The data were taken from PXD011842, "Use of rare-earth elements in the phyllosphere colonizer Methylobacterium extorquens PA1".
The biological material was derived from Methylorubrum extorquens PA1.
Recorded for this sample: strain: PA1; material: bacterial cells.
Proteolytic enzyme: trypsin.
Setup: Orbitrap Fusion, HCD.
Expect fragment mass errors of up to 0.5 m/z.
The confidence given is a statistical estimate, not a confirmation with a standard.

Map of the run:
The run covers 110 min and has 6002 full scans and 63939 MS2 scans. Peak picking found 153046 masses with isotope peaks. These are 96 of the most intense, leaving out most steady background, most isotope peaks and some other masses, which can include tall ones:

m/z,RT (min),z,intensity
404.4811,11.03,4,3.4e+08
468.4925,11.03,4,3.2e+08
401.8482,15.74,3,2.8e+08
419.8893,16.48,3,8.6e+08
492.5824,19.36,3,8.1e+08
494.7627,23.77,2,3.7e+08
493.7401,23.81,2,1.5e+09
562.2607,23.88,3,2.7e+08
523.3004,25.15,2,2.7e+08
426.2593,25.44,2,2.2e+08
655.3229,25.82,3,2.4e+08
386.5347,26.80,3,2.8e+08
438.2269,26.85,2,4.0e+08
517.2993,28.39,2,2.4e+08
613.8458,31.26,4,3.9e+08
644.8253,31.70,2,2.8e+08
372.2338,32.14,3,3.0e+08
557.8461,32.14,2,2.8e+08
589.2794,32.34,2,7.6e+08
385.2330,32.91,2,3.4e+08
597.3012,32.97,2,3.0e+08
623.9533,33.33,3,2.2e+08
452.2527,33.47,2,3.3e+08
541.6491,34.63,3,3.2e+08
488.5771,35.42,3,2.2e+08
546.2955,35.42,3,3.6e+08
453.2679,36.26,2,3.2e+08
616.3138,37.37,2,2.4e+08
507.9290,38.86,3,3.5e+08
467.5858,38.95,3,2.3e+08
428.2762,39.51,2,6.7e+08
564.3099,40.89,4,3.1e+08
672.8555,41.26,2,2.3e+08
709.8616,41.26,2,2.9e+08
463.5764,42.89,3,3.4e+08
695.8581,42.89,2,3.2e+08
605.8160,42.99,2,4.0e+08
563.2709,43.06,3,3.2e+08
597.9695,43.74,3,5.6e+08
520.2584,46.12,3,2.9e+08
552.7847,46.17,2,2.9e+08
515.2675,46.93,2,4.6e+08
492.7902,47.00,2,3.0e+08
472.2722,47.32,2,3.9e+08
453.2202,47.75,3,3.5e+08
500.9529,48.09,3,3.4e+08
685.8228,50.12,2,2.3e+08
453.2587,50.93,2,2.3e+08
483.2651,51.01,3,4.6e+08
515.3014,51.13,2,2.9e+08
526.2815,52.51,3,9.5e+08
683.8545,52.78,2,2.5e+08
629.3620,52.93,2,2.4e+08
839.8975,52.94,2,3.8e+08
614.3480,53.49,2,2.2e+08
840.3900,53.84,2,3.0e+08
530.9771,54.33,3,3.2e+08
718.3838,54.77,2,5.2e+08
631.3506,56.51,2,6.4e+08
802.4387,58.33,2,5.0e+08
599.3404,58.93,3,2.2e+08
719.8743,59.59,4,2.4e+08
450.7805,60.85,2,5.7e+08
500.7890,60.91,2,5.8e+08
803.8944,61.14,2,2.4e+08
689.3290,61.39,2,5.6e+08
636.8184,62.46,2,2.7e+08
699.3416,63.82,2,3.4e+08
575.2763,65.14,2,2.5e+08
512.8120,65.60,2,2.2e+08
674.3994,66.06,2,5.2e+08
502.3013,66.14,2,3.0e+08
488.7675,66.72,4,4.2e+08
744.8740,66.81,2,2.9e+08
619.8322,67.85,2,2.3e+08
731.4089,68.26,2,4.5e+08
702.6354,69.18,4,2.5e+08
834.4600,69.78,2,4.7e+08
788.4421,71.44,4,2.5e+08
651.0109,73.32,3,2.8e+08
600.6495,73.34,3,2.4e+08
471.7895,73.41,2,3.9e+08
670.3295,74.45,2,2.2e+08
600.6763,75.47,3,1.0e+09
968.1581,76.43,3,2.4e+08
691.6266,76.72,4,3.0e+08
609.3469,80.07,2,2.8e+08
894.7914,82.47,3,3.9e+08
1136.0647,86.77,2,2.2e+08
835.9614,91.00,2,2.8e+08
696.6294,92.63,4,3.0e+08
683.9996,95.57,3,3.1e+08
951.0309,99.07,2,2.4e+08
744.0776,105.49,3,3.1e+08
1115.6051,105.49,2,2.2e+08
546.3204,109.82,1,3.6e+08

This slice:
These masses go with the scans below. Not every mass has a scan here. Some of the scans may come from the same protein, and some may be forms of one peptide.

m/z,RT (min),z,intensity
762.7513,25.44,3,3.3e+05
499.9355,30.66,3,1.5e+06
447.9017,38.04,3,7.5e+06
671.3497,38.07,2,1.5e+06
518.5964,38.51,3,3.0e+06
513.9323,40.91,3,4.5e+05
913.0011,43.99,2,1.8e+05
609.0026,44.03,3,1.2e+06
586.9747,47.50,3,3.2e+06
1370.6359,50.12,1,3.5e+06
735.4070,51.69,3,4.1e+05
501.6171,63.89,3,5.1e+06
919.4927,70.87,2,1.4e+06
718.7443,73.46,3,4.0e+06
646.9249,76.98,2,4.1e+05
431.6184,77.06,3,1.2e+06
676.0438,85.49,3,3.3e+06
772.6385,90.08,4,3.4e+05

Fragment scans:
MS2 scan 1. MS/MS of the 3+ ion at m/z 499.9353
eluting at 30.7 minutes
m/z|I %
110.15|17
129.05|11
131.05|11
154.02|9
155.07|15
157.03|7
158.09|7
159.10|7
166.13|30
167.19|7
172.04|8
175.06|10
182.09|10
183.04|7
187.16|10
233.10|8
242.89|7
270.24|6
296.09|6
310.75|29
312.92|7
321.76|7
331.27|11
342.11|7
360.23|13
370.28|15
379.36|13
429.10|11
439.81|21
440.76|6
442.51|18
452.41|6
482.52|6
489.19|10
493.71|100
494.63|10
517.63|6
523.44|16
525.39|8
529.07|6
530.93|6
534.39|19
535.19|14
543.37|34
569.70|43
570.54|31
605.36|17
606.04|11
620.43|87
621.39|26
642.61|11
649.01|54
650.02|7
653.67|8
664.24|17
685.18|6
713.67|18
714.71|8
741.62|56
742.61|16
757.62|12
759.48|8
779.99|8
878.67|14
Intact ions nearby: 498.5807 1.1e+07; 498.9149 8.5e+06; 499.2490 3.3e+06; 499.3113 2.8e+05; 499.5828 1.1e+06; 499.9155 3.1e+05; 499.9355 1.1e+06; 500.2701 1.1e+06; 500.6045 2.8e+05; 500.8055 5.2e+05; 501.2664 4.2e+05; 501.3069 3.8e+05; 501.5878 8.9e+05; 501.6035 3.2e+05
Marked peaks:
- 360.23: y4
- 523.44: y5 +Y
- 620.43: y6 +P
- 757.62: y7 +H
- 379.36: y7^2
- 429.10: y8^2 +V
- 529.07: y10^2 +SL
- 642.61: b6
- 321.76: b6^2
- 741.62: b7 +V
- 878.67: b8 +H
- 439.81: b8^2
- 569.70: b10^2 +PY
- 605.36: b11^2 +A
- 653.67: b13-H2O^2
- 110.15: imm(H)
- 621.39: y6 M+1
- 742.61: b7 M+1
Proposed peptide: RAVDSLVHPYAGGR
Assignment confidence: high, 99%
From: Adenine phosphoribosyltransferase (apt, A9W0A8, Methylorubrum extorquens)

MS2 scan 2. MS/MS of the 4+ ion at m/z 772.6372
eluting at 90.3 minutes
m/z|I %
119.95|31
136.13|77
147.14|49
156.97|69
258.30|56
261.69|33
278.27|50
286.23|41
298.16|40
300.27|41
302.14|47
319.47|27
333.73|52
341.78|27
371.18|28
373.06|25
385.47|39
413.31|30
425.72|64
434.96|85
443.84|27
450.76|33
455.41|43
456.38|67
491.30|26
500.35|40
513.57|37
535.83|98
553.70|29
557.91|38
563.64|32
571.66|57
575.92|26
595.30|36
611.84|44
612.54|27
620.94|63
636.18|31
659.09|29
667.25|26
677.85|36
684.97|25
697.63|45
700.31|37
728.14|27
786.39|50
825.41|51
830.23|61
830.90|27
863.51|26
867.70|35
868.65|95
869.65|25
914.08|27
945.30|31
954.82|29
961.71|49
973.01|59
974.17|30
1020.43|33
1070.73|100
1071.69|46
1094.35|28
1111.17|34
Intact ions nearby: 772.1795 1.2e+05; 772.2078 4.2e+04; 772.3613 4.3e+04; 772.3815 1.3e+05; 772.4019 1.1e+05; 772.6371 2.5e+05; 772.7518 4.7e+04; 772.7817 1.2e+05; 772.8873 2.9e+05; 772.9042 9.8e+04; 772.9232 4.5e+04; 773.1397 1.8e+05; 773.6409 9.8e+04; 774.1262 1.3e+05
Marked peaks: nothing assigned
Proposed peptide: unassigned

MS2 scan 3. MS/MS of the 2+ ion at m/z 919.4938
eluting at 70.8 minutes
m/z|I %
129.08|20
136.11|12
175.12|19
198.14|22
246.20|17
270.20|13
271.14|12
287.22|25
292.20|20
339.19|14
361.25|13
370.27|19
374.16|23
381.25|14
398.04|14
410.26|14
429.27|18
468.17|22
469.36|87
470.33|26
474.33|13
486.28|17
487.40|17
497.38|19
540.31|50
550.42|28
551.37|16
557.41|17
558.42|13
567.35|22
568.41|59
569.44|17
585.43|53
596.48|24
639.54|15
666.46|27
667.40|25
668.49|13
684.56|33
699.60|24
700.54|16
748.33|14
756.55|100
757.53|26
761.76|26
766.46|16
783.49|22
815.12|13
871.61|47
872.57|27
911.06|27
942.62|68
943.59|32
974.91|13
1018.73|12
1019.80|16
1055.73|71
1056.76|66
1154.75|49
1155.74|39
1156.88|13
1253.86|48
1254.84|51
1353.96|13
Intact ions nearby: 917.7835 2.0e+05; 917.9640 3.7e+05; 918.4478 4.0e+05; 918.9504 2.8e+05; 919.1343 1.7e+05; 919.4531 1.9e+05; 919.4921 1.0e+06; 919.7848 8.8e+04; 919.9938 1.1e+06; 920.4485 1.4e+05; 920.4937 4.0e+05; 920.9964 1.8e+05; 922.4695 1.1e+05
Marked peaks:
- 175.12: y1 +R
- 246.20: y2 +A
- 487.40: y4 +LQ
- 699.60: y6 +PD
- 756.55: y7 +G
- 871.61: y8 +D
- 942.62: y9 +A
- 1055.73: y10 +L
- 1154.75: y11 +V
- 1253.86: y12 +V
- 486.28: b6
- 585.43: b7 +V
- 684.56: b8 +V
- 783.49: b9 +V
- 198.14: b3-H2O
- 567.35: b7-H2O
- 568.41: b7-NH3
- 666.46: b8-H2O
- 766.46: b9-NH3
- 287.22: a4
- 557.41: a7
- 469.36: b6-NH3 or y4-H2O
- 569.44: b7-NH3 M+1
- 757.53: y7 M+1
- 872.57: y8 M+1
- 943.59: y9 M+1
- 1155.74: y11 M+1
Proposed peptide: ASGVGNVVVLADGPDLQAR
Assignment confidence: high, 99%
From: ANTAR domain-containing protein (BK022_01320, A0A1S1PAY7, Methylorubrum extorquens)

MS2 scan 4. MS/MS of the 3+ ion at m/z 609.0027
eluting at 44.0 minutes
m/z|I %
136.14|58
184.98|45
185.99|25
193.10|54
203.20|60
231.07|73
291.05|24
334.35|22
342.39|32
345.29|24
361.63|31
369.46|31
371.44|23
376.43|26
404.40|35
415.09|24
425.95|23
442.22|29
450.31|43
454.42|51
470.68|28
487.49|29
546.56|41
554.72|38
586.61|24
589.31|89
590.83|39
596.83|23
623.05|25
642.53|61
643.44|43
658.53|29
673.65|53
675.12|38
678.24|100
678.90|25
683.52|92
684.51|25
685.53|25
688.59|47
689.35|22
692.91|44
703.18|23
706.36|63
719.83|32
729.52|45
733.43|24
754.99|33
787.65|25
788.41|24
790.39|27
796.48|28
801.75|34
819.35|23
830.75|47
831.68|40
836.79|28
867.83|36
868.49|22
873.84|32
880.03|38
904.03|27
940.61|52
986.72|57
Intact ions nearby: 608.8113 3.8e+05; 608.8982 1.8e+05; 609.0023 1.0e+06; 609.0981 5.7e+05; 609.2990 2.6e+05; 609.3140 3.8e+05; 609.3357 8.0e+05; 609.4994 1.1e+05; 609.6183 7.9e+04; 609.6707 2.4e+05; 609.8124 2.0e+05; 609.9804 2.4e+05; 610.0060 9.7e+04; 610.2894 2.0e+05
Marked peaks:
- 415.09: y4
- 642.53: y6 +AR
- 729.52: y7 +S
- 830.75: y8 +T
- 683.52: b6
- 342.39: b6^2
- 796.48: b7 +L
- 706.36: b14^2
- 819.35: b16^2 +PE
- 546.56: b16^3
- 868.49: b17^2 +V
- 684.51: b6 M+1
Proposed peptide: VREIGQLAGATSARPEVA
Assignment confidence: high, 99%
From: Protein-tyrosine phosphatase, low molecular weight (Mchl_1047, B7KNK6, Methylorubrum extorquens)

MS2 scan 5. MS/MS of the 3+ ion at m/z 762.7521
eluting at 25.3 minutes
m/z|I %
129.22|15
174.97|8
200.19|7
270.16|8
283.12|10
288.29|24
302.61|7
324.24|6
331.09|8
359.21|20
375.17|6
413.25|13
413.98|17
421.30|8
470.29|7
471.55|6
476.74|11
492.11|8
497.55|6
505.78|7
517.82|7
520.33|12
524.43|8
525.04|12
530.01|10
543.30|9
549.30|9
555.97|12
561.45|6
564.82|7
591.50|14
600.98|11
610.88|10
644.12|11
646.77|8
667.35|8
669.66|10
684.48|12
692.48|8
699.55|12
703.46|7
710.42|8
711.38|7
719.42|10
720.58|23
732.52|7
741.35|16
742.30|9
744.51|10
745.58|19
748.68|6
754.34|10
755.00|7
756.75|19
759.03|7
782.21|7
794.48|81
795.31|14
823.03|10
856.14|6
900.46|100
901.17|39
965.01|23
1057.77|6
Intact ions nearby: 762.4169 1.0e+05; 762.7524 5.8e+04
Marked peaks: nothing assigned
Proposed peptide: unknown

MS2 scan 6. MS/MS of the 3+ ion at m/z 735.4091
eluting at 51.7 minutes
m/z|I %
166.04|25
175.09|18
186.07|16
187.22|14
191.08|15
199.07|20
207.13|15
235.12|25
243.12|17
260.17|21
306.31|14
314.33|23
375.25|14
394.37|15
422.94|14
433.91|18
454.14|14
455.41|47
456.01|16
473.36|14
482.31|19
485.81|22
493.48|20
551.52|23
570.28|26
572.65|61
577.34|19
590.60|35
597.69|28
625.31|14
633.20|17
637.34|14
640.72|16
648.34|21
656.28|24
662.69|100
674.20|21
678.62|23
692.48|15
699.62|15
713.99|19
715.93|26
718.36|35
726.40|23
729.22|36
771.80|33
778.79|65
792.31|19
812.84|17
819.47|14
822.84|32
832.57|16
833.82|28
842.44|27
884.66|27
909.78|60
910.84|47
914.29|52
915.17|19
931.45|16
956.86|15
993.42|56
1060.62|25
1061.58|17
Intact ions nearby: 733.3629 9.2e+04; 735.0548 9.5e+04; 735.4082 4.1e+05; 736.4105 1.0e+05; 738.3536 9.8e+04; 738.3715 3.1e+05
Marked peaks:
- 175.09: y1 +R
- 699.62: y6
- 455.41: y8^2 +PL
- 572.65: y10^2 +PH
- 637.34: y11^2 +E
- 842.44: y15^2
- 914.29: y17^2 +GS
- 993.42: y19^2 +SA
- 662.69: y19^3
- 306.31: b3 +AFS
- 648.34: b13^2
- 633.20: b7-NH3
- 191.08: a2
- 909.78: b18^2 or y8
Proposed peptide: AFSAGSQ[+0.9840]PKGEPHPLALKVLR
Assignment confidence: medium, 70%
Close rivals: none of these (very low, 30%)
From: Protein-tyrosine phosphatase, low molecular weight (Mchl_1047, B7KNK6, Methylorubrum extorquens), if the peptide is right

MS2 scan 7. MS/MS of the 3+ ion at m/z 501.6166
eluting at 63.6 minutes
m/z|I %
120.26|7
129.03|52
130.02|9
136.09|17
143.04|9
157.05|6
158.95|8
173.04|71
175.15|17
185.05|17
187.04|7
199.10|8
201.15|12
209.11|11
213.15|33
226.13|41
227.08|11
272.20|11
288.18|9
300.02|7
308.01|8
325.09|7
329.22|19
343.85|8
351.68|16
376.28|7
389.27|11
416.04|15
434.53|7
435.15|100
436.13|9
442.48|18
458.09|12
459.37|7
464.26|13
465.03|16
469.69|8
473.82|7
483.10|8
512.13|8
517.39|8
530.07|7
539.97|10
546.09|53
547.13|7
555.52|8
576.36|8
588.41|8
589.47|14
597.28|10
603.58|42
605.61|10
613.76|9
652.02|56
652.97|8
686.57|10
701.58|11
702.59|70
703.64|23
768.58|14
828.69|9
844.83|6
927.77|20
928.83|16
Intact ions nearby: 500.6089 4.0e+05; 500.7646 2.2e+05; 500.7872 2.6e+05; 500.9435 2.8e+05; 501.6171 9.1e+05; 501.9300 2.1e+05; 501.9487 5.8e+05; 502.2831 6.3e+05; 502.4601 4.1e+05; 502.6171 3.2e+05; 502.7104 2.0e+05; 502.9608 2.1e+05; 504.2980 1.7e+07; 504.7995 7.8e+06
Marked peaks:
- 175.15: y1 +R
- 605.61: y5
- 702.59: y6 +P
- 351.68: y6^2
- 416.04: y7^2 +K
- 927.77: y8 +P
- 464.26: y8^2
- 546.09: y9^2 +Y
- 603.58: y10^2 +D
- 652.02: y11^2 +P
- 201.15: b2 +SI
- 576.36: b5 +PDY
- 157.05: y1-H2O
- 588.41: y5-NH3
- 173.04: a2
- 435.15: y3 or y11^3
- 120.26: imm(F)
- 136.09: imm(Y)
- 703.64: y6 M+1
Proposed peptide: SIPDYPKPGIIFR
Assignment confidence: high, 99%
From: Adenine phosphoribosyltransferase (apt, A9W0A8, Methylorubrum extorquens)

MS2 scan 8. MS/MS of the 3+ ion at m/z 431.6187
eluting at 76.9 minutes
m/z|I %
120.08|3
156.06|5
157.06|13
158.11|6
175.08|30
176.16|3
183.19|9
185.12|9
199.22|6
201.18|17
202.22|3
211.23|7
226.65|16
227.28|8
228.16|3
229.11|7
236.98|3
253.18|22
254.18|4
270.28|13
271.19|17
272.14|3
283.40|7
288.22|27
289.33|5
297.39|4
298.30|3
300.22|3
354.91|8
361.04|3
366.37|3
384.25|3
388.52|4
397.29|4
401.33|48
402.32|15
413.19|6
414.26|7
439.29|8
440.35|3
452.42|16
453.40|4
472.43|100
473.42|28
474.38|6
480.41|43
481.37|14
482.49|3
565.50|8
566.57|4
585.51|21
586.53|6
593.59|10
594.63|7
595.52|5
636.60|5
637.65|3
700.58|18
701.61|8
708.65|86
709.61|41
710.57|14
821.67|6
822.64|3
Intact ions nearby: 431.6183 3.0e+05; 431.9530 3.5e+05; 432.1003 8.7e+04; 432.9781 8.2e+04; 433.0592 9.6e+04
Marked peaks:
- 175.08: y1 +R
- 288.22: y2 +L
- 401.33: y3 +I
- 201.18: y3^2
- 472.43: y4 +A
- 585.51: y5 +I
- 700.58: y6 +D
- 270.28: b2 +IR
- 480.41: b4 +PI
- 593.59: b5 +L
- 297.39: b5^2
- 708.65: b6 +D
- 354.91: b6^2
- 821.67: b7 +I
- 271.19: y2-NH3
- 253.18: b2-NH3
- 452.42: a4
- 402.32: y3 M+1
- 473.42: y4 M+1
- 481.37: b4 M+1
- 586.53: y5 M+1
- 701.61: y6 M+1
- 709.61: b6 M+1
- 822.64: b7 M+1
Proposed peptide: IRPILDIAILR
Assignment confidence: high, 99%
From: ANTAR domain-containing protein (BK022_01320, A0A1S1PAY7, Methylorubrum extorquens)

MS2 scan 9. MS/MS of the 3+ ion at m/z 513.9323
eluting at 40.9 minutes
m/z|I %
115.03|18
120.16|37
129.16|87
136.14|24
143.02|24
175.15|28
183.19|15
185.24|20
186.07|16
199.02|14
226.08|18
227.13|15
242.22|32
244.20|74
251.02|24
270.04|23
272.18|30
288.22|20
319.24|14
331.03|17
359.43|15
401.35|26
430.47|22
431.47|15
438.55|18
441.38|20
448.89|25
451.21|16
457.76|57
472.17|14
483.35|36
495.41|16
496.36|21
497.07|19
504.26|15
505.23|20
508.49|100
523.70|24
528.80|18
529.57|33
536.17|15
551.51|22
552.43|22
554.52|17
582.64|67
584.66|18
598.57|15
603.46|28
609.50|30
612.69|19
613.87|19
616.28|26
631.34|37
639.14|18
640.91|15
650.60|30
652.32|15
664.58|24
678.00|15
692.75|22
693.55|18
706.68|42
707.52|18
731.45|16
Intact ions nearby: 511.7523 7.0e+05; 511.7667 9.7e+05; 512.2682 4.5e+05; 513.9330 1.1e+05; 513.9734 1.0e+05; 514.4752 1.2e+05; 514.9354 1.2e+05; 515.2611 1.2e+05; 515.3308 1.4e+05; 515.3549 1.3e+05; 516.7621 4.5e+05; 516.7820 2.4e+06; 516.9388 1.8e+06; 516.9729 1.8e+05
Marked peaks:
- 175.15: y1 +R
- 288.22: y2 +L
- 401.35: y3 +L
- 529.57: y4 +K
- 504.26: y8^2
- 612.69: y10^2 +SE
- 678.00: y11^2 +M
- 706.68: y12^2 +G
- 136.14: imm(Y)
Proposed peptide: KGMSEDEAYKLLR
Assignment confidence: high, 99%
From: ANTAR domain-containing protein (BK022_01320, A0A1S1PAY7, Methylorubrum extorquens)

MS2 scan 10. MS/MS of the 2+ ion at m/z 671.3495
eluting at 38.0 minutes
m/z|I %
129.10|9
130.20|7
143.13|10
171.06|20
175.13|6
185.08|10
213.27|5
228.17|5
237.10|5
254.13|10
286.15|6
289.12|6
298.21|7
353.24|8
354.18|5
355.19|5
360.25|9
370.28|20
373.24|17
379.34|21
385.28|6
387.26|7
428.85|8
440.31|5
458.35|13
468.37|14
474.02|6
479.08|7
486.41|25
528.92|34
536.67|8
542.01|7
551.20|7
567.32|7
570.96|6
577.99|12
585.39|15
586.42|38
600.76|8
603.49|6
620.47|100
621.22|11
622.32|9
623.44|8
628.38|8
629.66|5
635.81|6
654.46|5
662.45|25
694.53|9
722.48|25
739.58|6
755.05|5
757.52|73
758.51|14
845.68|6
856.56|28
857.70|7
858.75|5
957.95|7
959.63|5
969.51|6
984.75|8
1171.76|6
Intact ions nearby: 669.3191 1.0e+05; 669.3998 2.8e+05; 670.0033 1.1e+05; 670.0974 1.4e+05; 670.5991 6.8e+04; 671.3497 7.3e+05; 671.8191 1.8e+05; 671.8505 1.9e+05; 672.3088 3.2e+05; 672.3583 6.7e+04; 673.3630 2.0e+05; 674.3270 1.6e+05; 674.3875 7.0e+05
Relative to scan 1, this peptide measures about 156.10 Da lighter. Recurring here: that scan's y4, y6, y7, y7^2, y8^2 and y10^2. Moved by the same mass: that scan's b6 to 486.41 (b5 here), b7 to 585.39 (b6 here), b8 to 722.48 (b7 here).
Marked peaks:
- 175.13: y1 +R
- 289.12: y3 +GG
- 360.25: y4 +A
- 620.47: y6 +PY
- 757.52: y7 +H
- 379.34: y7^2
- 856.56: y8 +V
- 428.85: y8^2
- 528.92: y10^2 +SL
- 1171.76: y11 +D
- 586.42: y11^2
- 171.06: b2 +AV
- 286.15: b3 +D
- 373.24: b4 +S
- 486.41: b5 +L
- 585.39: b6 +V
- 722.48: b7 +H
- 468.37: b5-H2O
- 567.32: b6-H2O
- 143.13: a2
- 458.35: a5
- 662.45: prec-H2O^2
- 758.51: y7 M+1
- 857.70: y8 M+1
Proposed peptide: AVDSLVHPYAGGR
Assignment confidence: high, 99%
From: Adenine phosphoribosyltransferase (apt, A9W0A8, Methylorubrum extorquens)

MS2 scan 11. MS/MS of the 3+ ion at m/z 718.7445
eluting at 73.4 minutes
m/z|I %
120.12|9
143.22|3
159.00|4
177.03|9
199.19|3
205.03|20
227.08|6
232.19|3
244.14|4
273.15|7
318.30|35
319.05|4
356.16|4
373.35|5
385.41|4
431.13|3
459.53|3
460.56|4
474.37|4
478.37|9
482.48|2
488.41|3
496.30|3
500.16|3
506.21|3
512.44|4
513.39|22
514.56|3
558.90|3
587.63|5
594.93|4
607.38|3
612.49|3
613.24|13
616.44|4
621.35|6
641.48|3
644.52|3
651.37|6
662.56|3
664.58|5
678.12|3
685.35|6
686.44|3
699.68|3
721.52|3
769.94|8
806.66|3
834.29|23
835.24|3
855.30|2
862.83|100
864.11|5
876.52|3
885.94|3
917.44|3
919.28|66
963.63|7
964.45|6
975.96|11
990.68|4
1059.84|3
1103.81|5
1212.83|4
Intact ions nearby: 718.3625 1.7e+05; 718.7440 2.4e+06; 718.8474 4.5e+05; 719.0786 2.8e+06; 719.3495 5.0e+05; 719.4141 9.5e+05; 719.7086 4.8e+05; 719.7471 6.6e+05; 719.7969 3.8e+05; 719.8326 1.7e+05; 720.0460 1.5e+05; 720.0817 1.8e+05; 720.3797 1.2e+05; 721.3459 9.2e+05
Marked peaks:
- 513.39: y4
- 612.49: y5 +V
- 990.68: y9
- 1103.81: y10 +L
- 834.29: y16^2
- 862.83: y17^2 +G
- 919.28: y18^2 +L
- 613.24: y18^3
- 975.96: y19^2 +I
- 205.03: b2 +GF
- 318.30: b3 +I
- 488.41: b5 +LG
- 177.03: a2
- 120.12: imm(F)
- 514.56: y4 M+1
Proposed peptide: GFILGGAVAHQLSSGFVPIRK
Assignment confidence: high, 99%
From: Adenine phosphoribosyltransferase (apt, A9W0A8, Methylorubrum extorquens)

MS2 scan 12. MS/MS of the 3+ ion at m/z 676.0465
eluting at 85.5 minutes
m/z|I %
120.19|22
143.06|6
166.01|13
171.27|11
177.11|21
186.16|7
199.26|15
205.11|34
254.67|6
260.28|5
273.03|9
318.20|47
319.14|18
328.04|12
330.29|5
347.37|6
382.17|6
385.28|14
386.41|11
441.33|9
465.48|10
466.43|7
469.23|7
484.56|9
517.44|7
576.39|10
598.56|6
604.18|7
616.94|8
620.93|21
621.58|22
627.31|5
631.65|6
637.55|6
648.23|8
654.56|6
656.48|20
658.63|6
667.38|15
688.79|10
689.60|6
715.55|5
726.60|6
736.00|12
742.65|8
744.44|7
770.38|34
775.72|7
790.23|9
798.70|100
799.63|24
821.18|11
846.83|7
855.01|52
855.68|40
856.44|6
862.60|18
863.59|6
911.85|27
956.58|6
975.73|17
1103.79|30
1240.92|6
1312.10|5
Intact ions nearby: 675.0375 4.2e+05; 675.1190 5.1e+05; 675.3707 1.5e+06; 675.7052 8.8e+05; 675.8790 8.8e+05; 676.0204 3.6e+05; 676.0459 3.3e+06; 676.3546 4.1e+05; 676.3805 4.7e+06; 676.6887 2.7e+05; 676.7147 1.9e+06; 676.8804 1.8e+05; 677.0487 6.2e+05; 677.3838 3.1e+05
Relative to scan 11, this peptide measures about 128.09 Da lighter. The peaks in common include scan 11's b2 and b3. Moved by the same mass, divided by the ion's charge: scan 11's y4 to 385.28 (y3 here), y5 to 484.56 (y4 here), y9 to 862.60 (y8 here), y10 to 975.73 (y9 here), y16^2 to 770.38 (y15^2 here).
Marked peaks:
- 385.28: y3 +PIR
- 484.56: y4 +V
- 631.65: y5 +F
- 862.60: y8 +SSG
- 975.73: y9 +L
- 1103.79: y10 +Q
- 1240.92: y11 +H
- 620.93: y11^2
- 656.48: y12^2 +A
- 770.38: y15^2 +GAV
- 798.70: y16^2 +G
- 855.01: y17^2 +L
- 911.85: y18^2 +I
- 205.11: b2 +GF
- 318.20: b3 +I
- 715.55: b8
- 177.11: a2
- 120.19: imm(F)
- 863.59: y8 M+1
Proposed peptide: GFILGGAVAHQLSSGFVPIR
Assignment confidence: high, 99%
From: Adenine phosphoribosyltransferase (apt, A9W0A8, Methylorubrum extorquens)

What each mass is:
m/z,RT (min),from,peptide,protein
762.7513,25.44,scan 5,not assigned,-
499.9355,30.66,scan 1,RAVDSLVHPYAGGR,apt
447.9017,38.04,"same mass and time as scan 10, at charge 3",AVDSLVHPYAGGR,apt
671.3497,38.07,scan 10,AVDSLVHPYAGGR,apt
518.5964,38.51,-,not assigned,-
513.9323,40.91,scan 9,KGMSEDEAYKLLR,ANTAR domain-containing protein (A0A1S1PAY7)
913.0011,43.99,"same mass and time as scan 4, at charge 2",VREIGQLAGATSARPEVA,"Protein-tyrosine phosphatase, low molecular weight (B7KNK6)"
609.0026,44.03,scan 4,VREIGQLAGATSARPEVA,"Protein-tyrosine phosphatase, low molecular weight (B7KNK6)"
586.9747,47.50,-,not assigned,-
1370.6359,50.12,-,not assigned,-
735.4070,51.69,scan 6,AFSAGSQ[+0.9840]PKGEPHPLALKVLR (uncertain),"Protein-tyrosine phosphatase, low molecular weight (B7KNK6), if the peptide is right"
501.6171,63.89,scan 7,SIPDYPKPGIIFR,apt
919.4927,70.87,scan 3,ASGVGNVVVLADGPDLQAR,ANTAR domain-containing protein (A0A1S1PAY7)
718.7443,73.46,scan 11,GFILGGAVAHQLSSGFVPIRK,apt
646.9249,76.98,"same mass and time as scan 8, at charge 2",IRPILDIAILR,ANTAR domain-containing protein (A0A1S1PAY7)
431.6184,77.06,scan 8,IRPILDIAILR,ANTAR domain-containing protein (A0A1S1PAY7)
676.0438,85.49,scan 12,GFILGGAVAHQLSSGFVPIR,apt
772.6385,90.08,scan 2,not assigned,-

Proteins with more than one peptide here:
- Scans 1, 7, 10, 11 and 12: 5 peptides of Adenine phosphoribosyltransferase (apt, A9W0A8, Methylorubrum extorquens). These scans cover residues 15-27, 41-54 and 65-85 of its 181 residues.
- Scans 3, 8 and 9: 3 peptides of ANTAR domain-containing protein (BK022_01320, A0A1S1PAY7, Methylorubrum extorquens). These scans cover residues 27-45, 113-123 and 158-170 of its 195 residues.